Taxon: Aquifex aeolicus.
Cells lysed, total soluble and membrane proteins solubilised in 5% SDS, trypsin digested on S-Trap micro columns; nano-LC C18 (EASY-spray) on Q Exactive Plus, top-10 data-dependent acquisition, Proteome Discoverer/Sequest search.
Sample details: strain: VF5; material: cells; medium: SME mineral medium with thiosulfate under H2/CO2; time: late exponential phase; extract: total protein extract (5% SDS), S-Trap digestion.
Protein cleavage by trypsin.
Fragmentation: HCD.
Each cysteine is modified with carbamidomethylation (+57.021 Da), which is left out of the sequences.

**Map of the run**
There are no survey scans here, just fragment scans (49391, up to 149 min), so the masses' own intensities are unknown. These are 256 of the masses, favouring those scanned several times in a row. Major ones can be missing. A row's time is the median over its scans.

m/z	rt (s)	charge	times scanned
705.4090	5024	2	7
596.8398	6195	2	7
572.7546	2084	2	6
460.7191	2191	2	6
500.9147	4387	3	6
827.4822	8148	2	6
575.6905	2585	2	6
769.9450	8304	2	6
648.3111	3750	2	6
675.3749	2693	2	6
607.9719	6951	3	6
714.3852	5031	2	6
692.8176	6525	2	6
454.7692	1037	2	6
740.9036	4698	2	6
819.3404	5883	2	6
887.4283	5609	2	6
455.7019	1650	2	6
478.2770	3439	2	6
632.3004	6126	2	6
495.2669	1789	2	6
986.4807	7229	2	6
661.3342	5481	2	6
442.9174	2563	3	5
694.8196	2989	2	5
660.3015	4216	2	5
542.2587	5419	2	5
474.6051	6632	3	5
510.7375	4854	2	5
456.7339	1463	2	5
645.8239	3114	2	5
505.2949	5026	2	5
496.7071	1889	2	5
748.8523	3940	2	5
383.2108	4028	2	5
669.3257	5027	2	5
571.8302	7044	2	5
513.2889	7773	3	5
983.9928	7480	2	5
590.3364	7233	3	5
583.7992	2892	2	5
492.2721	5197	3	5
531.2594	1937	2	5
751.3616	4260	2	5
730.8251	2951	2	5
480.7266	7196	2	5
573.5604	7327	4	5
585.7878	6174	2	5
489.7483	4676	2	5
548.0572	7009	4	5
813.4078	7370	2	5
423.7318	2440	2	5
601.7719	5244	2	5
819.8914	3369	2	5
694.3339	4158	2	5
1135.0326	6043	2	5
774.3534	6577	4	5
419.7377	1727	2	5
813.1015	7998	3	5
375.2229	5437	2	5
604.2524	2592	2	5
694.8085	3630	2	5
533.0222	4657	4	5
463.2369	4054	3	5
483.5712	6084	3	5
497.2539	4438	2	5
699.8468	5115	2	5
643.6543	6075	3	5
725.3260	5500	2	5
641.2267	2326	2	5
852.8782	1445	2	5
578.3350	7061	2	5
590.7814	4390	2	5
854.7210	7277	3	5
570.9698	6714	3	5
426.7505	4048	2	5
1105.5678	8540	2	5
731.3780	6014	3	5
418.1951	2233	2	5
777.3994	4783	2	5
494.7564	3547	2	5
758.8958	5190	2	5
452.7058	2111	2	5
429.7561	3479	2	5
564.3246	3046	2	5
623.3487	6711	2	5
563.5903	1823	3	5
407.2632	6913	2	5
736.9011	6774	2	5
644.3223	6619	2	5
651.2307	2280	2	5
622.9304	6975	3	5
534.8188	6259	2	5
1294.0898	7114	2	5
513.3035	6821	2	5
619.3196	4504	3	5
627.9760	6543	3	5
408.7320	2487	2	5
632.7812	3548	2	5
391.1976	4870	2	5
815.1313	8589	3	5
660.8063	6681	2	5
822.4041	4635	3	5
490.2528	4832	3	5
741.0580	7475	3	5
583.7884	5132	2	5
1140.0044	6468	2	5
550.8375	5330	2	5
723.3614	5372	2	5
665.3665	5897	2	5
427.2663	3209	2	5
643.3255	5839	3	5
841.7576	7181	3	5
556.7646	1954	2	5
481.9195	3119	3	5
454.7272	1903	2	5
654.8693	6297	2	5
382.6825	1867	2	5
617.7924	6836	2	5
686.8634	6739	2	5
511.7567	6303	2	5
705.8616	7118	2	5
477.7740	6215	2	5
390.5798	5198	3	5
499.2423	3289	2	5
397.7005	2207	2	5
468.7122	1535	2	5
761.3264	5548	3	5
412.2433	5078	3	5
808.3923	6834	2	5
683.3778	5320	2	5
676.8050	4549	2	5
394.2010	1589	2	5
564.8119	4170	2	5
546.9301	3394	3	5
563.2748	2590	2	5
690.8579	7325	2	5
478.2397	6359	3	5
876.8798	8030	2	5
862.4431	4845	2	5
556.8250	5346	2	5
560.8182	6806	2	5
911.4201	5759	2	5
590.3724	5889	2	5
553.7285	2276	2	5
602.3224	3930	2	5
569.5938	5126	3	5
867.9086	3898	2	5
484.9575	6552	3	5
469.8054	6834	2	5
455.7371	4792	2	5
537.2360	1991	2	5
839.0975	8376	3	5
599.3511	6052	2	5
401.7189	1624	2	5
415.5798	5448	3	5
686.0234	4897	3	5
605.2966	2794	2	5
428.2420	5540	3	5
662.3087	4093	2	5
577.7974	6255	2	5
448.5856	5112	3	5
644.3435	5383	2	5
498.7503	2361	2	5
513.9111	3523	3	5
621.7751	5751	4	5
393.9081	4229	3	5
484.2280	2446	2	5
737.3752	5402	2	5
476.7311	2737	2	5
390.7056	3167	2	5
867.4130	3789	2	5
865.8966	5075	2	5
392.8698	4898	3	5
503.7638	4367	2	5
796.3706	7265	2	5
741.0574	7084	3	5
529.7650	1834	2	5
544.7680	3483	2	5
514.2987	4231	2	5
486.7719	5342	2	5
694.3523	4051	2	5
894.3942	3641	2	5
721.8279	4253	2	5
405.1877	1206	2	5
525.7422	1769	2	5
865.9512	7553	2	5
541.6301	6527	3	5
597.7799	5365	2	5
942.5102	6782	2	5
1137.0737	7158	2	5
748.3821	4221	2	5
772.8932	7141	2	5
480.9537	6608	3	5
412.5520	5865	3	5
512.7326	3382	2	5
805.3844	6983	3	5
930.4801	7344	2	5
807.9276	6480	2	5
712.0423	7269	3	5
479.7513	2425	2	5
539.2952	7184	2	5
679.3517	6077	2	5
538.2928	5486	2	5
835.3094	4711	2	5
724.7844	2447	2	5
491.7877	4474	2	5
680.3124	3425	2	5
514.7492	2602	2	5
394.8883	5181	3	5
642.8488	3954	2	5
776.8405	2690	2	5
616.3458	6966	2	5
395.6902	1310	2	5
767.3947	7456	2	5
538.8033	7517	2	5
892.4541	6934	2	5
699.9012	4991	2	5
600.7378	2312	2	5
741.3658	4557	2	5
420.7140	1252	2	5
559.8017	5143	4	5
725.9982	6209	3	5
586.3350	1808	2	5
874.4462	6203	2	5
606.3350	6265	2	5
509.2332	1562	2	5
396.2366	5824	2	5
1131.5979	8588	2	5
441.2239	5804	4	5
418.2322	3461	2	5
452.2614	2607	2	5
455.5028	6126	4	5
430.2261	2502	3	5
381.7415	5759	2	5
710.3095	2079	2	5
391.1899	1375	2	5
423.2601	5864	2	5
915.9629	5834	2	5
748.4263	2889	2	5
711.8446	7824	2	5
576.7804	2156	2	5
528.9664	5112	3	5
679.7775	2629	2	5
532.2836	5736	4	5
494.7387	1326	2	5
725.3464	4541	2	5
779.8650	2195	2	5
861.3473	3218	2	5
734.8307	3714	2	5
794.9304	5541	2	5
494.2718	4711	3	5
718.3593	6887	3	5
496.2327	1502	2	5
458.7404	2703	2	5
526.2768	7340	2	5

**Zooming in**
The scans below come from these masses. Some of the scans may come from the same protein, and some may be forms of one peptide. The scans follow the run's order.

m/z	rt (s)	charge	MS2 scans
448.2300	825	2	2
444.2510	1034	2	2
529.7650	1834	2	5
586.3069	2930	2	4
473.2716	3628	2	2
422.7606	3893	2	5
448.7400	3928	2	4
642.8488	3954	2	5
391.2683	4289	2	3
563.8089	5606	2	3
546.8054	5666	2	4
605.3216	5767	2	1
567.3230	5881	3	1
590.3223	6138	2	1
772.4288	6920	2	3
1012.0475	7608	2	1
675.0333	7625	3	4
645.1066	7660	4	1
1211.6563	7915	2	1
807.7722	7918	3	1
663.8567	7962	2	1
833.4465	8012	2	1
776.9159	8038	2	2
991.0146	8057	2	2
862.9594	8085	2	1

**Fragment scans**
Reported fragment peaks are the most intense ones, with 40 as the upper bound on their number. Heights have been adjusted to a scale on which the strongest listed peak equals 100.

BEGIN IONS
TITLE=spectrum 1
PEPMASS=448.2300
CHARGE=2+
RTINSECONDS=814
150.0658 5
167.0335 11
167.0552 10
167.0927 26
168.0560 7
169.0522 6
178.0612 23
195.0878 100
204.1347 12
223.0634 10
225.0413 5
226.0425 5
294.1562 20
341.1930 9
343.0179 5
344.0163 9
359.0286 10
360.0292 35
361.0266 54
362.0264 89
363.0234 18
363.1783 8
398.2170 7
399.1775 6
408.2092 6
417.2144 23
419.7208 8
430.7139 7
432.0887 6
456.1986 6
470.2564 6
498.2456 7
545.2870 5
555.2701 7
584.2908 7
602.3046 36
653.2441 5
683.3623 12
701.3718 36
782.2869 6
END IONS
Match: GHVGFGHGK (near certain, 99%)
From: Small ribosomal subunit protein uS5 (rpsE, O67563)
Marked peaks: 195.09 (b_2) | 701.37 (y_7) | 602.30 (y_6) | 167.09 (a_2) | 294.16 (b_3) | 204.13 (y_2) | 341.19 (y_3) | 419.72 (y_8++) | 398.22 (y_4) | 498.25 (b_5) | 555.27 (b_6) | 399.18 (int. GFGH) | 545.29 (y_5)

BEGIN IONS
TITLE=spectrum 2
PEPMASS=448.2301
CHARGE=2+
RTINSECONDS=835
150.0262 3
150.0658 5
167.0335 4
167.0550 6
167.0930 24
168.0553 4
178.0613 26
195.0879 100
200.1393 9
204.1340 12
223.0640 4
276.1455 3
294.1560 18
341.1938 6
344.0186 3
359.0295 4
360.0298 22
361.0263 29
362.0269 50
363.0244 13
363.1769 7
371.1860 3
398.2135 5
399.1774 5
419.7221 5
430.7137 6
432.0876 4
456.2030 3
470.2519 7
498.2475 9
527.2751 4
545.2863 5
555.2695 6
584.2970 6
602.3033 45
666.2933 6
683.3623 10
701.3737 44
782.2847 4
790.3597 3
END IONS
Same precursor as scan 1 and at about the same time. The peaks in common include scan 1's b_6, y_2, y_3, y_4, y_5, y_6, y_7 and y_8++.
Match: GHVGFGHGK (near certain, 99%)
From: Small ribosomal subunit protein uS5 (rpsE, O67563)
Marked peaks: 195.09 (b_2) | 602.30 (y_6) | 701.37 (y_7) | 167.09 (a_2) | 294.16 (b_3) | 204.13 (y_2) | 498.25 (b_5) | 470.25 (a_5) | 341.19 (y_3) | 555.27 (b_6) | 399.18 (int. GFGH) | 545.29 (y_5) | 398.21 (y_4) | 419.72 (y_8++) | 527.28 (a_6) | 276.15 (b_3-H2O)

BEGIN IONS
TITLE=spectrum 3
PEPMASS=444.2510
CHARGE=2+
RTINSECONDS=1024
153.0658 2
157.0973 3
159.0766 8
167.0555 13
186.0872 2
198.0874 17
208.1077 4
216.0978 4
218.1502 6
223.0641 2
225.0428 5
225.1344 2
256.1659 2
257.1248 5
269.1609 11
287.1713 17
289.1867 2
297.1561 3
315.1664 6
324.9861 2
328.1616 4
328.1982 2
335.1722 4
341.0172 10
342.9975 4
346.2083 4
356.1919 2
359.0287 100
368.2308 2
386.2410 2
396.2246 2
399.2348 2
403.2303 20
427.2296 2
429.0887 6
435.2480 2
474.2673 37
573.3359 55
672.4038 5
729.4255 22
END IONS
Match: GTGVVAGGAAK (near certain, 99%)
From: Small ribosomal subunit protein uS5 (rpsE, O67563)
Marked peaks: 573.34 (y_7) | 474.27 (y_6) | 729.43 (y_9) | 403.23 (y_5) | 198.09 (b_3-H2O) | 287.17 (y_7++) | 159.08 (b_2) | 218.15 (y_2) | 315.17 (b_4) | 672.40 (y_8) | 257.12 (int. AGGA) | 216.10 (b_3) | 346.21 (y_4) | 297.16 (b_4-H2O) | 157.10 (int. GV) | 256.17 (int. GVV) | 435.25 (p-H2O++) | 289.19 (y_3) | 186.09 (int. AGG) | 396.22 (b_5-H2O) | 328.20 (y_4-H2O)

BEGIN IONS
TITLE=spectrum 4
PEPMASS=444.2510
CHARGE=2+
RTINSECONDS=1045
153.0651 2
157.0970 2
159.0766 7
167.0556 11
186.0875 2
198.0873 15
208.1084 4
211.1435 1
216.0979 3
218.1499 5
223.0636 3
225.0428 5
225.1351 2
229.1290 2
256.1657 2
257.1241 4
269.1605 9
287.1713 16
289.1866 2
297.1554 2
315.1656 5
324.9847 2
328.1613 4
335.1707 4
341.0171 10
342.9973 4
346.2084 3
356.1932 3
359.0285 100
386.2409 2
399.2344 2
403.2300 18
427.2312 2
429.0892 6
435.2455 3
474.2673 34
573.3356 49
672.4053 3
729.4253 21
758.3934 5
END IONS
The same precursor as scan 3 and at about the same time. Recurring here: scan 3's y_3, y_4, y_5, y_6, y_7, y_7++, y_8 and y_9.
Match: GTGVVAGGAAK (near certain, 99%)
From: Small ribosomal subunit protein uS5 (rpsE, O67563)
Marked peaks: 573.34 (y_7) | 474.27 (y_6) | 729.43 (y_9) | 403.23 (y_5) | 287.17 (y_7++) | 198.09 (b_3-H2O) | 159.08 (b_2) | 218.15 (y_2) | 315.17 (b_4) | 257.12 (int. AGGA) | 216.10 (b_3) | 672.41 (y_8) | 346.21 (y_4) | 435.25 (p-H2O++) | 186.09 (int. AGG) | 157.10 (int. GV) | 289.19 (y_3) | 297.16 (b_4-H2O) | 256.17 (int. GVV)

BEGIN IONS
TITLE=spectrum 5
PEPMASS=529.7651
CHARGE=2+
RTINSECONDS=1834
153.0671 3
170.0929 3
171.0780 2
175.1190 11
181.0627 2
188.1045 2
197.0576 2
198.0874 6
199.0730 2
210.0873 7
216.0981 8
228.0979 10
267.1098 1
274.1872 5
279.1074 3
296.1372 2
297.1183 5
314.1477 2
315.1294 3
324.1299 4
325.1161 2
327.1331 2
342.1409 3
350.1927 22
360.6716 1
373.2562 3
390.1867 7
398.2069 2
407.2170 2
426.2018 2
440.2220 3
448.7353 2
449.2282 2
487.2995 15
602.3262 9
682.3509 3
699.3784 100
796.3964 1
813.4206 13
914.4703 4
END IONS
Match: GSTNPDNVVR (near certain, 99%)
From: Small ribosomal subunit protein uS5 (rpsE, O67563)
Marked peaks: 699.38 (y_6) | 350.19 (y_6++) | 487.30 (y_4) | 813.42 (y_7) | 175.12 (y_1) | 228.10 (b_3-H2O) | 602.33 (y_5) | 216.10 (int. TN) | 198.09 (int. TN-H2O) | 274.19 (y_2) | 914.47 (y_8) | 342.14 (b_4-H2O) | 373.26 (y_3) | 682.35 (y_6-NH3) | 407.22 (y_7++) | 448.74 (y_8-H2O++) | 449.23 (y_8-NH3++) | 398.21 (y_7-H2O++) | 188.10 (int. TN-CO) | 426.20 (int. PDNV) | 796.40 (y_7-NH3)

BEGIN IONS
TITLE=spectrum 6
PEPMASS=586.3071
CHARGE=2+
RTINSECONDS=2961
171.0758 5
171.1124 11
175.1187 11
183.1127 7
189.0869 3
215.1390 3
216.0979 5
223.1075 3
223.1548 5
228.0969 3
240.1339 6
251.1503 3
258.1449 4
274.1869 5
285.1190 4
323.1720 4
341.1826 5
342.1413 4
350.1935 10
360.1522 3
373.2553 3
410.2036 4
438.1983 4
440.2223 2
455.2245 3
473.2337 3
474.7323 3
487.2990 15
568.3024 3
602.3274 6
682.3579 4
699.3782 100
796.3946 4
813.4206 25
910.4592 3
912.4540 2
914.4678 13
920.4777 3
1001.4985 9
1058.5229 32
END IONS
Against scan 5, this peptide measures about 113.08 Da heavier. The peaks in common include that scan's y_2, y_3, y_4, y_5, y_6, y_6++, y_7 and y_8.
Match: IGSTNPDNVVR (near certain, 99%)
From: Small ribosomal subunit protein uS5 (rpsE, O67563)
Marked peaks: 699.38 (y_6) | 1058.52 (y_10) | 813.42 (y_7) | 487.30 (y_4) | 914.47 (y_8) | 171.11 (b_2) | 175.12 (y_1) | 350.19 (y_6++) | 1001.50 (y_9) | 602.33 (y_5) | 240.13 (b_3-H2O) | 171.08 (int. ST-H2O) | 216.10 (int. TN) | 341.18 (b_4-H2O) | 274.19 (y_2) | 258.14 (b_3) | 682.36 (y_6-NH3) | 796.39 (y_7-NH3) | 473.23 (b_5) | 455.22 (b_5-H2O) | 373.26 (y_3) | 360.15 (int. GSTN) | 189.09 (int. ST)

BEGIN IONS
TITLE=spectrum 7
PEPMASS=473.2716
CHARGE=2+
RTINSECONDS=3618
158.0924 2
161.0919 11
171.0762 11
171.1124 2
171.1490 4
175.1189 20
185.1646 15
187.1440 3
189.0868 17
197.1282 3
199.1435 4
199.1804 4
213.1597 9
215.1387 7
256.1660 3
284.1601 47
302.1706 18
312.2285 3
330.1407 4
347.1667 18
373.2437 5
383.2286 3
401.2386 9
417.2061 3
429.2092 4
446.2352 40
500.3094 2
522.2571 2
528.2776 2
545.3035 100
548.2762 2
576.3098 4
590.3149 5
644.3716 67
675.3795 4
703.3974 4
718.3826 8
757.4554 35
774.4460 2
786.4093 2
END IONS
Match: STLVVVGDR (near certain, 99%)
From: Small ribosomal subunit protein uS5 (rpsE, O67563)
Marked peaks: 545.30 (y_5) | 644.37 (y_6) | 284.16 (b_3-H2O) | 446.24 (y_4) | 757.46 (y_7) | 175.12 (y_1) | 347.17 (y_3) | 302.17 (b_3) | 189.09 (b_2) | 185.16 (int. LV-CO) | 161.09 (a_2) | 171.08 (b_2-H2O) | 213.16 (int. LV) | 401.24 (b_4) | 215.14 (int. TL) | 373.24 (a_4) | 171.15 (int. VV-CO) | 330.14 (y_3-NH3) | 429.21 (y_4-NH3) | 199.14 (int. VV) | 256.17 (int. VVG) | 197.13 (int. TL-H2O) | 187.14 (int. TL-CO) | 383.23 (b_4-H2O) | 312.23 (int. LVV) | 158.09 (y_1-NH3) | 528.28 (y_5-NH3) | 500.31 (b_5)

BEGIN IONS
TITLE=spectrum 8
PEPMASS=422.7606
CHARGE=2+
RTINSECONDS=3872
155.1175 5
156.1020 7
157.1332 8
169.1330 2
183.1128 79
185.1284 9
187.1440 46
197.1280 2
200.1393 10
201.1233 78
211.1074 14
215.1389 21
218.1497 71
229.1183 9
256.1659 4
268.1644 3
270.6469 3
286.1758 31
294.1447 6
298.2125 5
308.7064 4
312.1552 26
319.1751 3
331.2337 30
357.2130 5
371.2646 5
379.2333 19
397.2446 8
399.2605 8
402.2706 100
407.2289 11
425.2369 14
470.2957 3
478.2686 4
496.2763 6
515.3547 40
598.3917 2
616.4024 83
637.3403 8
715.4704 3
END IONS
Match: EVTLAIAK (near certain, 99%)
From: Small ribosomal subunit protein uS5 (rpsE, O67563)
Marked peaks: 402.27 (y_4) | 616.40 (y_6) | 201.12 (a_2) | 218.15 (y_2) | 187.14 (int. TL-CO) | 515.35 (y_5) | 286.18 (int. TLA) | 331.23 (y_3) | 312.16 (b_3-H2O) | 215.14 (int. TL) | 211.11 (b_2-H2O) | 425.24 (b_4-H2O) | 200.14 (y_2-H2O) | 185.13 (int. LA) | 229.12 (b_2) | 157.13 (int. LA-CO) | 399.26 (int. TLAI) | 496.28 (b_5-H2O) | 298.21 (int. LAI) | 308.71 (y_6++) | 256.17 (int. AIA) | 715.47 (y_7) | 268.16 (int. TLA-H2O) | 598.39 (y_6-H2O) | 197.13 (int. TL-H2O)

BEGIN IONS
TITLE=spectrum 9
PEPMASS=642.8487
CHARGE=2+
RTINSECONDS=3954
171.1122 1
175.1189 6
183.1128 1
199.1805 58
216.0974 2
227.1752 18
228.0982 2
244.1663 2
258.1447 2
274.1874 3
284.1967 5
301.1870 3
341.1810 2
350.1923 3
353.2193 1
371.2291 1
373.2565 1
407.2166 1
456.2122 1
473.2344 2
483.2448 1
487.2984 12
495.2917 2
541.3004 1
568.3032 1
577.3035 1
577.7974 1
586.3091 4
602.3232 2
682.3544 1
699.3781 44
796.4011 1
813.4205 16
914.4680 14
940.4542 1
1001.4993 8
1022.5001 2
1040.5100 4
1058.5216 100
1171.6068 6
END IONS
Relative to scan 6, the neutral mass is about 113.08 Da heavier. Recurring here: scan 6's y_4, y_5, y_6, y_6++, y_7, y_8, y_9 and y_10. Shifted by that mass: scan 6's b_2 to 284.20 (b_3 here), b_3 to 371.23 (b_4 here).
Match: IIGSTNPDNVVR (near certain, 99%)
From: Small ribosomal subunit protein uS5 (rpsE, O67563)
Marked peaks: 1058.52 (y_10) | 199.18 (a_2) | 699.38 (y_6) | 227.18 (b_2) | 813.42 (y_7) | 914.47 (y_8) | 487.30 (y_4) | 1001.50 (y_9) | 175.12 (y_1) | 1171.61 (y_11) | 284.20 (b_3) | 1040.51 (y_10-H2O) | 350.19 (y_6++) | 274.19 (y_2) | 602.32 (y_5) | 216.10 (int. TN) | 258.14 (int. IGS) | 568.30 (b_6-H2O) | 682.35 (y_6-NH3) | 353.22 (b_4-H2O) | 373.26 (y_3) | 171.11 (int. IG) | 407.22 (y_7++) | 577.30 (y_11-H2O++) | 796.40 (y_7-NH3) | 577.80 (y_11-NH3++) | 371.23 (b_4)

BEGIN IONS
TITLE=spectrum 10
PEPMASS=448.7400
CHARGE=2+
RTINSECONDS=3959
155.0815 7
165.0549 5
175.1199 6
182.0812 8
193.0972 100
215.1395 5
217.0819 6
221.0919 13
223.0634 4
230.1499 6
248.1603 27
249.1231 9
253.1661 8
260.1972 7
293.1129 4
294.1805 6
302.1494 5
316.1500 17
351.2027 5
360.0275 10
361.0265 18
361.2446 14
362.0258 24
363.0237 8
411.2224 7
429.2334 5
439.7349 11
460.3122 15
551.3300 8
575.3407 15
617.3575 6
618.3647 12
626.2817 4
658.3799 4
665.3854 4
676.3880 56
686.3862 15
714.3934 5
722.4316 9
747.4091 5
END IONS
Match: GYTDVLTK (near certain, 99%)
From: Small ribosomal subunit protein uS5 (rpsE, O67563)
Marked peaks: 193.10 (a_2) | 676.39 (y_6) | 248.16 (y_2) | 316.15 (int. TDV) | 460.31 (y_4) | 575.34 (y_5) | 361.24 (y_3) | 221.09 (b_2) | 439.73 (p-H2O++) | 411.22 (y_7-H2O++) | 230.15 (y_2-H2O) | 217.08 (int. TD) | 215.14 (int. LT) | 429.23 (int. TDVL) | 658.38 (y_6-H2O)

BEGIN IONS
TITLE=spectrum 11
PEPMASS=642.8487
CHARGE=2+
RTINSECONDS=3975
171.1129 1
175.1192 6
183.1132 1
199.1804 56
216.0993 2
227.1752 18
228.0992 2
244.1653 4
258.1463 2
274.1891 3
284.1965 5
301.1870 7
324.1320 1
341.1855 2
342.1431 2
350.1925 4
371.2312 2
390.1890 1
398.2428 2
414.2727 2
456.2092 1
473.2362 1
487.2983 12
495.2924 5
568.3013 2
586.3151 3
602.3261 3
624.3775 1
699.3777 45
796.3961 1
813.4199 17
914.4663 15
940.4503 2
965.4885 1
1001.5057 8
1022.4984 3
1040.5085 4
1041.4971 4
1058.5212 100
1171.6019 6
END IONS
Same precursor as scan 9 and at about the same time. Shared peaks include that scan's y_5, y_6, y_6++, y_7, y_8, y_9, y_10 and y_11.
Match: IIGSTNPDNVVR (near certain, 99%)
From: Small ribosomal subunit protein uS5 (rpsE, O67563)
Marked peaks: 1058.52 (y_10) | 199.18 (a_2) | 699.38 (y_6) | 227.18 (b_2) | 813.42 (y_7) | 914.47 (y_8) | 487.30 (y_4) | 1001.51 (y_9) | 175.12 (y_1) | 1171.60 (y_11) | 284.20 (b_3) | 1040.51 (y_10-H2O) | 1041.50 (y_10-NH3) | 350.19 (y_6++) | 586.32 (b_6) | 602.33 (y_5) | 274.19 (y_2) | 341.19 (y_6-H2O++) | 258.15 (int. IGS) | 216.10 (int. TN) | 568.30 (b_6-H2O) | 371.23 (b_4) | 171.11 (int. IG) | 796.40 (y_7-NH3)

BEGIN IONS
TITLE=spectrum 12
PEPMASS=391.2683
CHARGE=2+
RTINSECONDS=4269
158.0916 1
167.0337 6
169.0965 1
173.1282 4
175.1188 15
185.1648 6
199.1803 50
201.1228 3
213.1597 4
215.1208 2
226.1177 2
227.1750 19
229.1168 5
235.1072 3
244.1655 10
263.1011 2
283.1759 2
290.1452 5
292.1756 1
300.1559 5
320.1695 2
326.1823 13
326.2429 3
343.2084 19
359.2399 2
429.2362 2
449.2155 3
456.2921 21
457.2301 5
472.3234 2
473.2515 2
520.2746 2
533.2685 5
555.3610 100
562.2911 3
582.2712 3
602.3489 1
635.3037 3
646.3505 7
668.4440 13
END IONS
Match: IIVLPAR (near certain, 99%)
From: Small ribosomal subunit protein uS5 (rpsE, O67563)
Marked peaks: 555.36 (y_5) | 199.18 (a_2) | 456.29 (y_4) | 227.18 (b_2) | 343.21 (y_3) | 175.12 (y_1) | 668.44 (y_6) | 326.18 (y_3-NH3) | 185.16 (int. IV-CO) | 213.16 (int. IV) | 326.24 (b_3) | 169.10 (int. PA) | 158.09 (y_1-NH3)

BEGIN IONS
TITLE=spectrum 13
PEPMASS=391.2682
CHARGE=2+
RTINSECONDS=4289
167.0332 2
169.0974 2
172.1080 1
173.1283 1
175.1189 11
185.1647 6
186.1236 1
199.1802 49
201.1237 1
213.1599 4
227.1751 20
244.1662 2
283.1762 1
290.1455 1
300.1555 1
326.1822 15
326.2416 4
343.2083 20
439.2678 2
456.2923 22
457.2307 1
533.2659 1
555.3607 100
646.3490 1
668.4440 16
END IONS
Same precursor as scan 12 and at about the same time. Recurring here: scan 12's b_2, b_3, y_1, y_3, y_4, y_5 and y_6.
Match: IIVLPAR (near certain, 99%)
From: Small ribosomal subunit protein uS5 (rpsE, O67563)
Marked peaks: 555.36 (y_5) | 199.18 (a_2) | 456.29 (y_4) | 343.21 (y_3) | 227.18 (b_2) | 668.44 (y_6) | 326.18 (y_3-NH3) | 175.12 (y_1) | 185.16 (int. IV-CO) | 213.16 (int. IV) | 326.24 (b_3) | 169.10 (int. PA) | 439.27 (y_4-NH3)

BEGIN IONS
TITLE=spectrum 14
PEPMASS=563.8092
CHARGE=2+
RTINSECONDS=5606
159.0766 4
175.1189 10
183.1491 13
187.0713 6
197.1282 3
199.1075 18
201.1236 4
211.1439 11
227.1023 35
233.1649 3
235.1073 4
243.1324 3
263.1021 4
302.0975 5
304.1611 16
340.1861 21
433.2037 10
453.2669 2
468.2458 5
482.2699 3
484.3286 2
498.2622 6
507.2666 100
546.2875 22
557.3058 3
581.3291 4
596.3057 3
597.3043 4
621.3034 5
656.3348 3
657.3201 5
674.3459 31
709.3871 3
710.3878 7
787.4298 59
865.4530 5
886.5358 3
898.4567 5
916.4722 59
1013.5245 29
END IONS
Match: LPELQLEER (near certain, 99%)
From: Small ribosomal subunit protein uS5 (rpsE, O67563)
Marked peaks: 507.27 (y_8++) | 787.43 (y_6) | 916.47 (y_7) | 227.10 (int. PE) | 674.35 (y_5) | 1013.52 (y_8) | 546.29 (y_4) | 340.19 (b_3) | 199.11 (int. PE-CO) | 304.16 (y_2) | 183.15 (a_2) | 211.14 (b_2) | 433.20 (y_3) | 175.12 (y_1) | 498.26 (y_8-H2O++) | 468.25 (int. PELQ) | 657.32 (y_5-NH3) | 898.46 (y_7-H2O) | 581.33 (b_5) | 656.33 (y_5-H2O) | 243.13 (int. EL) | 453.27 (b_4)

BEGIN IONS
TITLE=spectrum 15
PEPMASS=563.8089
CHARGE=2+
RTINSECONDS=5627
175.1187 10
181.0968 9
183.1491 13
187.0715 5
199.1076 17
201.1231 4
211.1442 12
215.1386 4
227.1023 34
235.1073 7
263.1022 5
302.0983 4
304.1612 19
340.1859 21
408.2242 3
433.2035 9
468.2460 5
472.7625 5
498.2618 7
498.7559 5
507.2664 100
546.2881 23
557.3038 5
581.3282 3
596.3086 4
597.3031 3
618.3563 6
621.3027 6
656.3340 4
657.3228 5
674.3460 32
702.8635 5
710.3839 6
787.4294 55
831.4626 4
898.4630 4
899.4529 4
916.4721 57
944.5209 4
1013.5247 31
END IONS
The same precursor as scan 14 and at about the same time. Shared peaks include scan 14's y_2, y_3, y_4, y_5, y_6, y_7, y_8 and y_8++.
Match: LPELQLEER (near certain, 99%)
From: Small ribosomal subunit protein uS5 (rpsE, O67563)
Marked peaks: 507.27 (y_8++) | 916.47 (y_7) | 787.43 (y_6) | 227.10 (int. PE) | 674.35 (y_5) | 1013.52 (y_8) | 546.29 (y_4) | 340.19 (b_3) | 304.16 (y_2) | 199.11 (int. PE-CO) | 183.15 (a_2) | 211.14 (b_2) | 175.12 (y_1) | 433.20 (y_3) | 498.26 (y_8-H2O++) | 498.76 (y_8-NH3++) | 657.32 (y_5-NH3) | 468.25 (int. PELQ) | 898.46 (y_7-H2O) | 656.33 (y_5-H2O) | 899.45 (y_7-NH3) | 581.33 (b_5)

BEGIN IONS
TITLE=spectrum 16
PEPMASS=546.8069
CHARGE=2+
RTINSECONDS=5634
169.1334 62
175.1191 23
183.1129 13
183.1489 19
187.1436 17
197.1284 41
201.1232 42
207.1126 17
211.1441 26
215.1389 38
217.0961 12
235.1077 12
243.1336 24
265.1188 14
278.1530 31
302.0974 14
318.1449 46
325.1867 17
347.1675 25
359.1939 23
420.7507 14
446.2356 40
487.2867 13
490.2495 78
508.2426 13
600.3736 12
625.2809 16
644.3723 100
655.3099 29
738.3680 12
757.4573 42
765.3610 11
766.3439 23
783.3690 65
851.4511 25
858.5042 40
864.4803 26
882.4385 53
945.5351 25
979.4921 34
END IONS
Against scan 7, this peptide measures about 147.07 Da heavier. Shared peaks include scan 7's y_1, y_3, y_4, y_6 and y_7.
Match: FSTLVVVGDR (near certain, 99%)
From: Small ribosomal subunit protein uS5 (rpsE, O67563)
Marked peaks: 644.37 (y_6) | 318.14 (b_3-H2O) | 757.46 (y_7) | 858.50 (y_8) | 446.24 (y_4) | 347.17 (y_3) | 945.54 (y_9) | 175.12 (y_1) | 207.11 (a_2) | 420.75 (y_8-H2O++) | 235.11 (b_2) | 217.10 (b_2-H2O)

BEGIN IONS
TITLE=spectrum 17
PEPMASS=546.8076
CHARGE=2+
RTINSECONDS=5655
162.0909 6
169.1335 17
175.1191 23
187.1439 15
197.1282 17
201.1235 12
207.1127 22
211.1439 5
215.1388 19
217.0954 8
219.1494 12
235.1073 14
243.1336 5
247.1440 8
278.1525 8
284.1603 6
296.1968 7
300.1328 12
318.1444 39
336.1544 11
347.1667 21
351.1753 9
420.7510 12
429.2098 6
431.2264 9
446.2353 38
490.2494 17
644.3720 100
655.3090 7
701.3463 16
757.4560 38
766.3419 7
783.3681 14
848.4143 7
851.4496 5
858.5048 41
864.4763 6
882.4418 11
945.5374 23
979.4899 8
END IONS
Same precursor as scan 16 and at about the same time. The peaks in common include scan 16's b_2, y_1, y_3, y_4, y_6, y_7, y_8 and y_9.
Match: FSTLVVVGDR (near certain, 99%)
From: Small ribosomal subunit protein uS5 (rpsE, O67563)
Marked peaks: 644.37 (y_6) | 858.50 (y_8) | 318.14 (b_3-H2O) | 446.24 (y_4) | 757.46 (y_7) | 175.12 (y_1) | 945.54 (y_9) | 207.11 (a_2) | 347.17 (y_3) | 215.14 (int. TL) | 197.13 (int. TL-H2O) | 187.14 (int. TL-CO) | 235.11 (b_2) | 420.75 (y_8-H2O++) | 336.15 (b_3) | 431.23 (b_4-H2O) | 217.10 (b_2-H2O) | 429.21 (y_4-NH3)

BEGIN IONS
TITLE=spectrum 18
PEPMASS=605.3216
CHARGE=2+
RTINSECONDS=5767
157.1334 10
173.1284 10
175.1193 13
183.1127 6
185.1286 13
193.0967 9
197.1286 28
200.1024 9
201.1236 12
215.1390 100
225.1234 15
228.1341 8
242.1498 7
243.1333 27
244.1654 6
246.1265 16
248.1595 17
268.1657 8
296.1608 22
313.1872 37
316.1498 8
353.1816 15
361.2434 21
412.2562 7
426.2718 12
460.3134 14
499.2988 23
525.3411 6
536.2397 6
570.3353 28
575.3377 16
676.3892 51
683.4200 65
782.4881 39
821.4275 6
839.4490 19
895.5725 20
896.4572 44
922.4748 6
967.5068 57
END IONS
Against scan 10, the neutral mass is about 313.16 Da heavier. Recurring here: scan 10's y_2, y_3, y_4, y_5 and y_6.
Match: ELAGYTDVLTK (near certain, 99%)
From: Small ribosomal subunit protein uS5 (rpsE, O67563)
Marked peaks: 215.14 (a_2) | 967.51 (y_9) | 676.39 (y_6) | 243.13 (b_2) | 296.16 (b_3-H2O) | 361.24 (y_3) | 839.45 (y_7) | 248.16 (y_2) | 575.34 (y_5) | 225.12 (b_2-H2O) | 353.18 (b_4-H2O) | 460.31 (y_4) | 185.13 (int. LA) | 157.13 (int. LA-CO) | 316.15 (int. TDV) | 242.15 (int. LAG)

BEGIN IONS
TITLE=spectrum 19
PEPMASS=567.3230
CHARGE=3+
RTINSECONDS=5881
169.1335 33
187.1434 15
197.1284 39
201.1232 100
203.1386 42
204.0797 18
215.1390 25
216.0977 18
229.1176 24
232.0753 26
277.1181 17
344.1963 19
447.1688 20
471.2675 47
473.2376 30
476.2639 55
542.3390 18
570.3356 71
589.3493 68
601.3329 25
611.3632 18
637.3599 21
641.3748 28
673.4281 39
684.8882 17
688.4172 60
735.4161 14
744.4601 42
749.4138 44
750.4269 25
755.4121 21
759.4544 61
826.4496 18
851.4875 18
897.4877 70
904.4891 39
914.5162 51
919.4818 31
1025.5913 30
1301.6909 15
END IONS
Match: RGTGVVAGGAAKPVFELA (near certain, 99%)
From: Small ribosomal subunit protein uS5 (rpsE, O67563)
Marked peaks: 570.34 (b_6) | 897.49 (b_11) | 471.27 (b_5) | 749.41 (b_16++) | 203.14 (y_2) | 473.24 (int. PVFE) | 1025.59 (b_12) | 641.37 (b_7) | 755.41 (b_9) | 344.20 (int. PVF) | 826.45 (b_10) | 542.34 (a_6) | 611.36 (b_14++) | 216.10 (int. GTG) | 684.89 (b_15++) | 735.42 (y_16-NH3++)

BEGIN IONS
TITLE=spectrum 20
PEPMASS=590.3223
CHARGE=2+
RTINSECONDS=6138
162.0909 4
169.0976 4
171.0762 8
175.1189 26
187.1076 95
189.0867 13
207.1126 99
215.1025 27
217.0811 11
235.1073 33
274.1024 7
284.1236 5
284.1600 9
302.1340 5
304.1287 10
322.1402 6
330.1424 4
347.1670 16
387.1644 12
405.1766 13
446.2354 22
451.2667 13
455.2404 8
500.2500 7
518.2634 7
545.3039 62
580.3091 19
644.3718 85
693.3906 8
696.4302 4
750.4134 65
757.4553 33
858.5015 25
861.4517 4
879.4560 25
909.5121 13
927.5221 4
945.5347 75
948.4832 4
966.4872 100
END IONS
Against scan 17, the neutral mass is about 87.03 Da heavier. Recurring here: scan 17's y_1, y_3, y_4, y_6, y_7, y_8 and y_9. Moved by the same mass: scan 17's b_2 to 322.14 (b_3 here).
Match: SFSTLVVVGDR (near certain, 99%)
From: Small ribosomal subunit protein uS5 (rpsE, O67563)
Marked peaks: 207.11 (a_2) | 644.37 (y_6) | 945.53 (y_9) | 545.30 (y_5) | 757.46 (y_7) | 235.11 (b_2) | 175.12 (y_1) | 858.50 (y_8) | 446.24 (y_4) | 347.17 (y_3) | 405.18 (b_4-H2O) | 189.09 (int. ST) | 304.13 (b_3-H2O) | 171.08 (int. ST-H2O) | 518.26 (b_5-H2O) | 322.14 (b_3) | 927.52 (y_9-H2O) | 330.14 (y_3-NH3)

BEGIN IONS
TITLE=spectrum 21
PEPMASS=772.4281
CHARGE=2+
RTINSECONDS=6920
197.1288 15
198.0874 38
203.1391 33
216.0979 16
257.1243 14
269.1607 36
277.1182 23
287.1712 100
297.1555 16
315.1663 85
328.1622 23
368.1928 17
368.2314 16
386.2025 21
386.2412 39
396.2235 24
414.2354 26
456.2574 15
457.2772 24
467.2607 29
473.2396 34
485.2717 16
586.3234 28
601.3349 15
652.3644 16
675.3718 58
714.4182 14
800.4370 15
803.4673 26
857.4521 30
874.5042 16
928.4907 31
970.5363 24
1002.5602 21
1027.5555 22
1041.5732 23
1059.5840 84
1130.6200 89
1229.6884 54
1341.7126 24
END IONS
Against scan 19, this peptide measures about 156.11 Da lighter. Shared peaks include scan 19's y_2. Moved by the same mass: that scan's b_5 to 315.17 (b_4 here), b_6 to 414.24 (b_5 here), b_7 to 485.27 (b_6 here).
Match: GTGVVAGGAAKPVFELA (near certain, 99%)
From: Small ribosomal subunit protein uS5 (rpsE, O67563)
Marked peaks: 287.17 (a_4) | 1130.62 (y_12) | 315.17 (b_4) | 1059.58 (y_11) | 675.37 (y_6) | 1229.69 (y_13) | 386.24 (a_5) | 198.09 (b_3-H2O) | 473.24 (int. PVFE) | 203.14 (y_2) | 467.26 (b_6-H2O) | 586.32 (int. PVFEL) | 803.47 (y_7) | 414.24 (b_5) | 457.28 (a_6) | 1341.71 (b_15) | 396.22 (b_5-H2O) | 1041.57 (y_11-H2O) | 277.12 (int. FE) | 1002.56 (y_10) | 216.10 (b_3) | 297.16 (b_4-H2O) | 874.50 (y_8) | 485.27 (b_6) | 368.23 (int. AAKP) | 197.13 (int. PV) | 257.12 (int. AGGA)

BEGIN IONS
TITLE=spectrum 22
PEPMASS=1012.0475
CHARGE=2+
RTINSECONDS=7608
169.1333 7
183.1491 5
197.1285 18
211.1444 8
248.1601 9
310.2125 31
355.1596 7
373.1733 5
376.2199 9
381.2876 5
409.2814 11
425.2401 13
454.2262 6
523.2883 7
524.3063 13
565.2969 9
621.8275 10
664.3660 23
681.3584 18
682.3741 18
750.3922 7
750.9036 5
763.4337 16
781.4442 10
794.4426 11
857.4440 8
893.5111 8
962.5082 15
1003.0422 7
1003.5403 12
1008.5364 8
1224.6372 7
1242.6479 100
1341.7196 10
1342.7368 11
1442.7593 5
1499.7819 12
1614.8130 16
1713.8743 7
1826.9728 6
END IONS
Match: VPIVDGTVPHDVIGTFGATK (near certain, 99%)
From: Small ribosomal subunit protein uS5 (rpsE, O67563)
Marked peaks: 1242.65 (y_12) | 310.21 (b_3) | 664.37 (b_7-H2O) | 682.37 (b_7) | 197.13 (b_2) | 681.36 (y_7) | 1614.81 (y_16) | 763.43 (b_8-H2O) | 962.51 (y_19++) | 425.24 (int. PIVD) | 524.31 (b_5) | 1499.78 (y_15) | 1003.54 (p-NH3++) | 1342.74 (b_13) | 409.28 (b_4) | 794.44 (y_8) | 1341.72 (y_13) | 621.83 (y_12++) | 781.44 (b_8) | 248.16 (y_2) | 376.22 (y_4) | 893.51 (y_9) | 211.14 (int. PI) | 857.44 (y_17++) | 1008.54 (y_10) | 1713.87 (y_17) | 1003.04 (p-H2O++) | 169.13 (a_2) | 523.29 (y_5) | 750.39 (y_15++) | 1224.64 (y_12-H2O) | 1826.97 (y_18) | 381.29 (a_4) | 750.90 (b_15++) | 1442.76 (y_14) | 373.17 (int. VDGT) | 183.15 (int. PI-CO)

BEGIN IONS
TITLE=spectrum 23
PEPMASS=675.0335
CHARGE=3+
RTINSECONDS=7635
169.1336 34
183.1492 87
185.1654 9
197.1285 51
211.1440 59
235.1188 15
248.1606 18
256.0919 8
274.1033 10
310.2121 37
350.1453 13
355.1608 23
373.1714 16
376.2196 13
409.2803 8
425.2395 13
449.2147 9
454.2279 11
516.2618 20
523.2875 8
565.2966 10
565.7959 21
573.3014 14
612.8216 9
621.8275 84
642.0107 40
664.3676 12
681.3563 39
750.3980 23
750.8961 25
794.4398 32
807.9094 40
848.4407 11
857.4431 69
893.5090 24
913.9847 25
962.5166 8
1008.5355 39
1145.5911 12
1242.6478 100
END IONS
The same neutral mass as scan 22, in a different charge state and at about the same time. The peaks in common include that scan's y_8, y_9, y_10, y_12, y_12++, y_15++, y_17++ and y_19++.
Match: VPIVDGTVPHDVIGTFGATK (near certain, 99%)
From: Small ribosomal subunit protein uS5 (rpsE, O67563)
Marked peaks: 1242.65 (y_12) | 183.15 (int. PI-CO) | 621.83 (y_12++) | 857.44 (y_17++) | 211.14 (int. PI) | 197.13 (b_2) | 642.01 (y_19+++) | 807.91 (y_16++) | 681.36 (y_7) | 1008.54 (y_10) | 310.21 (b_3) | 169.13 (a_2) | 794.44 (y_8) | 750.90 (y_15++ isotope) | 913.98 (y_18++) | 893.51 (y_9) | 750.40 (y_15++) | 565.80 (b_11++) | 248.16 (y_2) | 373.17 (int. VDGT) | 235.12 (int. PH) | 573.30 (y_11++) | 376.22 (y_4) | 350.15 (int. PHD) | 425.24 (int. PIVD) | 1145.59 (y_11) | 664.37 (b_7-H2O) | 848.44 (y_17-H2O++) | 274.10 (int. DGT) | 612.82 (y_12-H2O++) | 449.21 (int. VPHD) | 256.09 (int. DGT-H2O) | 962.52 (y_19++) | 409.28 (b_4) | 523.29 (y_5)

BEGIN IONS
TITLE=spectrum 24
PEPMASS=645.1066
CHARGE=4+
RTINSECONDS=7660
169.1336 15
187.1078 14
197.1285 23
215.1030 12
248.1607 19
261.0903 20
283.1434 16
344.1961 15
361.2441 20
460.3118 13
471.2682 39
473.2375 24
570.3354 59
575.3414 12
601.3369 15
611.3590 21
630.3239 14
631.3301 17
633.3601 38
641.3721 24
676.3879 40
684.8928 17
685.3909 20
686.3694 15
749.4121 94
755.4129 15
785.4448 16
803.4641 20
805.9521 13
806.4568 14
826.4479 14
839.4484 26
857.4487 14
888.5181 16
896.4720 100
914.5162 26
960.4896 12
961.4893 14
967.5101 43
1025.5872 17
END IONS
Against scan 19, this peptide measures about 877.45 Da heavier. Recurring here: scan 19's b_6, b_7, b_9, b_10, b_12, b_14++, b_15++ and b_16++.
Match: RGTGVVAGGAAKPVFELAGYTDVLTK (near certain, 99%)
From: Small ribosomal subunit protein uS5 (rpsE, O67563)
Marked peaks: 896.47 (y_8) | 749.41 (b_16++) | 570.34 (b_6) | 967.51 (y_9) | 676.39 (y_6) | 471.27 (b_5) | 839.45 (y_7) | 473.24 (int. PVFE) | 641.37 (b_7) | 197.13 (int. PV) | 611.36 (b_14++) | 361.24 (y_3) | 685.39 (b_15++ isotope) | 248.16 (y_2) | 684.89 (b_15++) | 1025.59 (b_12) | 169.13 (int. PV-CO) | 344.20 (int. PVF) | 755.41 (b_9) | 826.45 (b_10) | 187.11 (int. DV-CO) | 806.46 (b_17++ isotope) | 460.31 (y_4) | 805.95 (b_17++) | 575.34 (y_5) | 215.10 (int. DV)
Probably co-isolated: IHHANLVNFGVVPLEFK, charge 3, m/z 645.36; its peaks: 633.36 (y_5) | 686.37 (b_6) | 785.44 (b_7) | 888.52 (y_8)

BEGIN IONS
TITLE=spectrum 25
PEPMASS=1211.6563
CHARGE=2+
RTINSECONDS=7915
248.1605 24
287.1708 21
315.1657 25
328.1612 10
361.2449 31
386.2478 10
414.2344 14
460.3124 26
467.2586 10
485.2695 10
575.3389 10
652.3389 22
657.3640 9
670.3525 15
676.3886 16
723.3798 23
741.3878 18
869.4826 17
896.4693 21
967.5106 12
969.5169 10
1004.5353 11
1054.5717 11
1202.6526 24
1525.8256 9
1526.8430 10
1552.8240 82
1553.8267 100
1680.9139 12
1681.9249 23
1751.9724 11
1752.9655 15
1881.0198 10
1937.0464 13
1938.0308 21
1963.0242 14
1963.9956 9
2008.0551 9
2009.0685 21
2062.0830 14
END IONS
Match: GTGVVAGGAAKPVFELAGYTDVLTK as its M+1 isotope (near certain, 99%)
From: Small ribosomal subunit protein uS5 (rpsE, O67563)
Marked peaks: 1553.83 (y_14 isotope) | 1552.82 (y_14) | 361.24 (y_3) | 460.31 (y_4) | 315.17 (b_4) | 1202.65 (p-NH3++) | 248.16 (y_2) | 723.38 (b_10-H2O) | 1681.92 (y_15 isotope) | 652.34 (b_9-H2O) | 2009.07 (y_20 isotope) | 287.17 (a_4) | 896.47 (y_8) | 741.39 (b_10) | 869.48 (b_11) | 676.39 (y_6) | 670.35 (b_9) | 1752.97 (y_16 isotope) | 414.23 (b_5) | 1937.05 (y_19) | 1680.91 (y_15) | 967.51 (y_9) | 1004.54 (y_20++) | 1751.97 (y_16) | 485.27 (b_6) | 575.34 (y_5) | 467.26 (b_6-H2O) | 1525.83 (b_17) | 2008.06 (y_20) | 657.36 (int. PVFELA)

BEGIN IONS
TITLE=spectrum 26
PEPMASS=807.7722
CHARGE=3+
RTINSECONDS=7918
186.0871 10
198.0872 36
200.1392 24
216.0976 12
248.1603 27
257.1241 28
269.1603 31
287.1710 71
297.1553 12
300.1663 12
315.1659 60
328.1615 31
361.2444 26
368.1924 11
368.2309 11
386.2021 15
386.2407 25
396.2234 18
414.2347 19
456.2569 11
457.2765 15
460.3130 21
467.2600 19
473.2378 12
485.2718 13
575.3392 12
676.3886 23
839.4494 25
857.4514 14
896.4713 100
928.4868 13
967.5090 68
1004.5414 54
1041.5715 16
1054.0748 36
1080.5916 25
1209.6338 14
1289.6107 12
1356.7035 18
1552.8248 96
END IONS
Compared with scan 24, the neutral mass is about 156.10 Da lighter. Shared peaks include scan 24's y_2, y_3, y_4, y_5, y_6, y_7, y_8 and y_9. Moved by the same mass: that scan's b_5 to 315.17 (b_4 here), b_6 to 414.23 (b_5 here), b_7 to 485.27 (b_6 here).
Match: GTGVVAGGAAKPVFELAGYTDVLTK (near certain, 99%)
From: Small ribosomal subunit protein uS5 (rpsE, O67563)
Marked peaks: 896.47 (y_8) | 1552.82 (y_14) | 287.17 (a_4) | 967.51 (y_9) | 315.17 (b_4) | 1004.54 (y_20++) | 198.09 (b_3-H2O) | 1054.07 (y_21++) | 257.12 (int. AGGA) | 248.16 (y_2) | 361.24 (y_3) | 839.45 (y_7) | 1080.59 (y_10) | 386.24 (a_5) | 200.14 (int. AK) | 676.39 (y_6) | 460.31 (y_4) | 414.23 (b_5) | 467.26 (b_6-H2O) | 396.22 (b_5-H2O) | 1356.70 (y_12) | 457.28 (a_6) | 1209.63 (y_11) | 485.27 (b_6) | 297.16 (b_4-H2O) | 575.34 (y_5) | 473.24 (int. PVFE) | 216.10 (b_3) | 368.23 (int. AAKP) | 186.09 (int. AGG)

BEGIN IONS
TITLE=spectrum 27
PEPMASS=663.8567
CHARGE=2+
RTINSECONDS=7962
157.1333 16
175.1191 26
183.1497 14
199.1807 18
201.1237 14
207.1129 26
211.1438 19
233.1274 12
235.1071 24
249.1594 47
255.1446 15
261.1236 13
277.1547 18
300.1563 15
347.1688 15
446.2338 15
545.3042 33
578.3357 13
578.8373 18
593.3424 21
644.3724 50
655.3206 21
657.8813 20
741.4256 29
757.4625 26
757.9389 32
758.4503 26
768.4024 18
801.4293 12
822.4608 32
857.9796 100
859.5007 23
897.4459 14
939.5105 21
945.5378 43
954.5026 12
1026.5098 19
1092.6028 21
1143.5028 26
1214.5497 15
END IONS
Against scan 20, this peptide measures about 147.07 Da heavier. The peaks in common include scan 20's y_1, y_3, y_4, y_5, y_6, y_7 and y_9.
Match: FSFSTLVVVGDR (near certain, 99%)
From: Small ribosomal subunit protein uS5 (rpsE, O67563)
Marked peaks: 644.37 (y_6) | 945.54 (y_9) | 545.30 (y_5) | 175.12 (y_1) | 207.11 (a_2) | 757.46 (y_7) | 235.11 (b_2) | 1092.60 (y_10) | 347.17 (y_3) | 446.23 (y_4)

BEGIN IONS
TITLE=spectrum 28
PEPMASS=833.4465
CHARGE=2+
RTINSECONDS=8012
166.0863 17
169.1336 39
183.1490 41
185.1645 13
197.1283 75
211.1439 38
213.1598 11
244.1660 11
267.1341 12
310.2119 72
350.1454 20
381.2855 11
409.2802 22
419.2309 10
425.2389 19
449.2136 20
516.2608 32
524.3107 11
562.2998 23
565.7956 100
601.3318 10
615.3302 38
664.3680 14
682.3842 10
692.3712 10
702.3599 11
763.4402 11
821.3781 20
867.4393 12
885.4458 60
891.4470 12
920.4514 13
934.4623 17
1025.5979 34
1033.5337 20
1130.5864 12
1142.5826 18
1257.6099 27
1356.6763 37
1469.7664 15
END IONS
Against scan 23, the neutral mass is about 357.20 Da lighter. Recurring here: scan 23's b_2, b_3, b_4 and b_11++. Shifted by that mass: that scan's y_5 to 166.09 (y_1 here), y_12 to 885.45 (y_8 here).
Match: VPIVDGTVPHDVIGTF (near certain, 99%)
From: Small ribosomal subunit protein uS5 (rpsE, O67563)
Marked peaks: 565.80 (b_11++) | 197.13 (b_2) | 310.21 (b_3) | 885.45 (y_8) | 183.15 (int. PI-CO) | 169.13 (a_2) | 211.14 (int. PI) | 615.33 (b_12++) | 1356.68 (y_13) | 1257.61 (y_12) | 562.30 (int. PHDVI) | 409.28 (b_4) | 350.15 (int. PHD) | 449.21 (int. VPHD) | 425.24 (int. PIVD) | 1142.58 (y_11) | 166.09 (y_1) | 1469.77 (y_14) | 664.37 (b_7-H2O) | 185.16 (int. IV-CO) | 267.13 (y_2) | 867.44 (y_8-H2O) | 1130.59 (b_11) | 381.29 (a_4) | 524.31 (b_5) | 763.44 (b_8-H2O) | 213.16 (int. IV) | 419.23 (y_4-H2O)

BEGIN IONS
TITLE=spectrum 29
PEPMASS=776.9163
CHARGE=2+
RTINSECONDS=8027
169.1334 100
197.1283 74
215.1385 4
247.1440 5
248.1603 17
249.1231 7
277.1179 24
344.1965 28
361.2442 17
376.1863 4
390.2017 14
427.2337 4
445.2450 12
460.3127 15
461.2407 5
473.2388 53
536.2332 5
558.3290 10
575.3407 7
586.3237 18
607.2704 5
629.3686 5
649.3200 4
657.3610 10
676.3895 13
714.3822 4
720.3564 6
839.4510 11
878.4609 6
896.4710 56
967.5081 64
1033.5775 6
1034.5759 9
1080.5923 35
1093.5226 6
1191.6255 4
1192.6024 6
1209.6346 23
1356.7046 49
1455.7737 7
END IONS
Against scan 18, the neutral mass is about 343.19 Da heavier. The peaks in common include that scan's y_2, y_3, y_4, y_5, y_6, y_7 and y_9. Moved by the same mass: scan 18's b_2 to 586.32 (b_5 here).
Match: PVFELAGYTDVLTK (near certain, 99%)
From: Small ribosomal subunit protein uS5 (rpsE, O67563)
Marked peaks: 169.13 (a_2) | 197.13 (b_2) | 967.51 (y_9) | 896.47 (y_8) | 473.24 (b_4) | 1356.70 (y_12) | 1080.59 (y_10) | 344.20 (b_3) | 277.12 (int. FE) | 1209.63 (y_11) | 586.32 (b_5) | 248.16 (y_2) | 361.24 (y_3) | 460.31 (y_4) | 390.20 (int. FEL) | 676.39 (y_6) | 445.25 (a_4) | 839.45 (y_7) | 558.33 (a_5) | 657.36 (b_6) | 249.12 (int. FE-CO) | 575.34 (y_5) | 1455.77 (y_13) | 1093.52 (b_10) | 878.46 (y_8-H2O) | 629.37 (a_6) | 461.24 (int. FELA) | 247.14 (int. VF) | 215.14 (int. LT) | 376.19 (int. VFE) | 1191.63 (y_11-H2O) | 714.38 (b_7)

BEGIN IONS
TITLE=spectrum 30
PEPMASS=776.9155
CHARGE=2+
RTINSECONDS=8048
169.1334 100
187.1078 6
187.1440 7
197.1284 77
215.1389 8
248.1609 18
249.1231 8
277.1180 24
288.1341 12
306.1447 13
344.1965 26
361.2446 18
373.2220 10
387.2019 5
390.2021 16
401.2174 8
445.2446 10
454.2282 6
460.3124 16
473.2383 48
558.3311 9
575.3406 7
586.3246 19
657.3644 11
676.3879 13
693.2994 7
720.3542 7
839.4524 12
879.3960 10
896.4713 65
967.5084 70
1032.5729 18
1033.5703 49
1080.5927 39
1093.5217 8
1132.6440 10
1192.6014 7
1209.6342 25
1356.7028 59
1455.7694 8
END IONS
Same precursor as scan 29 and at about the same time. Shared peaks include that scan's y_6, y_7, y_8, y_9, y_10, y_11, y_12 and y_13.
Match: PVFELAGYTDVLTK (near certain, 99%)
From: Small ribosomal subunit protein uS5 (rpsE, O67563)
Marked peaks: 169.13 (a_2) | 197.13 (b_2) | 967.51 (y_9) | 896.47 (y_8) | 1356.70 (y_12) | 473.24 (b_4) | 1080.59 (y_10) | 344.20 (b_3) | 1209.63 (y_11) | 277.12 (int. FE) | 586.32 (b_5) | 248.16 (y_2) | 361.24 (y_3) | 460.31 (y_4) | 390.20 (int. FEL) | 676.39 (y_6) | 839.45 (y_7) | 657.36 (b_6) | 445.24 (a_4) | 558.33 (a_5) | 1093.52 (b_10) | 249.12 (int. FE-CO) | 215.14 (int. LT) | 1455.77 (y_13) | 187.14 (int. LT-CO) | 575.34 (y_5)

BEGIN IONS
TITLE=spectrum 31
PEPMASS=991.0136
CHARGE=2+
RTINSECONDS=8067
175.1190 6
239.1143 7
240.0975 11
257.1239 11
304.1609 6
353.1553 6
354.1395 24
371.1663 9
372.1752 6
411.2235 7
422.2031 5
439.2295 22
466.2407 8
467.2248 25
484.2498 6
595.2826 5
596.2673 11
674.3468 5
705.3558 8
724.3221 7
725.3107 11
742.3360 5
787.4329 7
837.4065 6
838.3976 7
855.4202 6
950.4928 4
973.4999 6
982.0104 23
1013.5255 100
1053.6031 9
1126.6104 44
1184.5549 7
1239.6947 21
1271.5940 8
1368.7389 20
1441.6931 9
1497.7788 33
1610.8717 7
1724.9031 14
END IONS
Relative to scan 14, this peptide measures about 854.41 Da heavier. Recurring here: that scan's y_1, y_2, y_5, y_6 and y_8.
Match: QQNIEEILPELQLEER (near certain, 99%)
From: Small ribosomal subunit protein uS5 (rpsE, O67563)
Marked peaks: 1013.53 (y_8) | 1126.61 (y_9) | 1497.78 (y_12) | 467.22 (b_4-NH3) | 354.14 (b_3-NH3) | 982.01 (p-H2O++) | 1239.69 (y_10) | 1368.74 (y_11) | 1724.90 (y_14) | 257.12 (b_2) | 240.10 (b_2-NH3) | 725.31 (b_6-NH3) | 596.27 (b_5-NH3) | 371.17 (b_3) | 466.24 (b_4-H2O) | 838.40 (b_7-NH3) | 787.43 (y_6) | 1610.87 (y_13) | 724.32 (b_6-H2O) | 239.11 (b_2-H2O) | 837.41 (b_7-H2O) | 353.16 (b_3-H2O) | 304.16 (y_2) | 372.18 (int. IEE) | 484.25 (b_4) | 855.42 (b_7) | 175.12 (y_1) | 742.34 (b_6) | 674.35 (y_5) | 595.28 (b_5-H2O) | 950.49 (b_8-H2O)

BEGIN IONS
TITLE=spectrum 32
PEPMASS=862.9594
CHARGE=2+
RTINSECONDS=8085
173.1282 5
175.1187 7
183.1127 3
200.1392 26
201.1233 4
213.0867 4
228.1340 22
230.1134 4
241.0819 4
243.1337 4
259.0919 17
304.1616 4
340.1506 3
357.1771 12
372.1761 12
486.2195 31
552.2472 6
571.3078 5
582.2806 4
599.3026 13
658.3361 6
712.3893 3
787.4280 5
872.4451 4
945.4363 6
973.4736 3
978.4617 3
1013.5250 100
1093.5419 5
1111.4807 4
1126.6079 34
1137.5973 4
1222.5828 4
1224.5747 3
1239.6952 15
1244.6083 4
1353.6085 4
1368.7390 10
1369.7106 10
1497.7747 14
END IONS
Compared with scan 31, the neutral mass is about 256.11 Da lighter. Recurring here: that scan's y_1, y_2, y_6, y_8, y_9, y_10, y_11 and y_12. Shifted by that mass: scan 31's b_4 to 228.13 (b_2 here), b_6 to 486.22 (b_4 here), b_7 to 599.30 (b_5 here).
Match: NIEEILPELQLEER (near certain, 99%)
From: Small ribosomal subunit protein uS5 (rpsE, O67563)
Marked peaks: 1013.53 (y_8) | 1126.61 (y_9) | 486.22 (b_4) | 200.14 (a_2) | 228.13 (b_2) | 259.09 (int. EE) | 1239.70 (y_10) | 1497.77 (y_12) | 599.30 (b_5) | 357.18 (b_3) | 372.18 (int. IEE) | 1368.74 (y_11) | 175.12 (y_1) | 571.31 (a_5) | 787.43 (y_6) | 304.16 (y_2) | 243.13 (int. IE) | 241.08 (int. EE-H2O) | 582.28 (b_5-NH3) | 340.15 (b_3-NH3) | 712.39 (b_6)

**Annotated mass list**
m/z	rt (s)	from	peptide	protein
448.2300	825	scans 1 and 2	GHVGFGHGK	rpsE
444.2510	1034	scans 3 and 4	GTGVVAGGAAK	rpsE
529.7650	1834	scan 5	GSTNPDNVVR	rpsE
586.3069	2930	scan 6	IGSTNPDNVVR	rpsE
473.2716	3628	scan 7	STLVVVGDR	rpsE
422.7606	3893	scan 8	EVTLAIAK	rpsE
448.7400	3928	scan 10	GYTDVLTK	rpsE
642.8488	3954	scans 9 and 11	IIGSTNPDNVVR	rpsE
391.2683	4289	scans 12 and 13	IIVLPAR	rpsE
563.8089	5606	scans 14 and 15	LPELQLEER	rpsE
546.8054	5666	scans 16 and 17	FSTLVVVGDR	rpsE
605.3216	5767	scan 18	ELAGYTDVLTK	rpsE
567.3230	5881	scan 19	RGTGVVAGGAAKPVFELA	rpsE
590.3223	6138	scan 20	SFSTLVVVGDR	rpsE
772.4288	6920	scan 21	GTGVVAGGAAKPVFELA	rpsE
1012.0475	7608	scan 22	VPIVDGTVPHDVIGTFGATK	rpsE
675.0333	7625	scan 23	VPIVDGTVPHDVIGTFGATK	rpsE
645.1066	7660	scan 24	RGTGVVAGGAAKPVFELAGYTDVLTK	rpsE
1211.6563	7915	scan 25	GTGVVAGGAAKPVFELAGYTDVLTK as its M+1 isotope	rpsE
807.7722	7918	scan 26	GTGVVAGGAAKPVFELAGYTDVLTK	rpsE
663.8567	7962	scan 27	FSFSTLVVVGDR	rpsE
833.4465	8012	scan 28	VPIVDGTVPHDVIGTF	rpsE
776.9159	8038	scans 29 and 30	PVFELAGYTDVLTK	rpsE
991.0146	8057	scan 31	QQNIEEILPELQLEER	rpsE
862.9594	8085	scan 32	NIEEILPELQLEER	rpsE

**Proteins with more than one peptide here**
- Scans 1, 2, 3, 4, 5, 6, 7, 8, 9, 10, 11, 12, 13, 14, 15, 16, 17, 18, 19, 20, 21, 22, 23, 24, 25, 26, 27, 28, 29, 30, 31 and 32: 23 peptides of Small ribosomal subunit protein uS5 (rpsE, O67563). These scans cover residues 16-31, 48-59, 61-69, 72-79 and 91-155 of its 208 residues.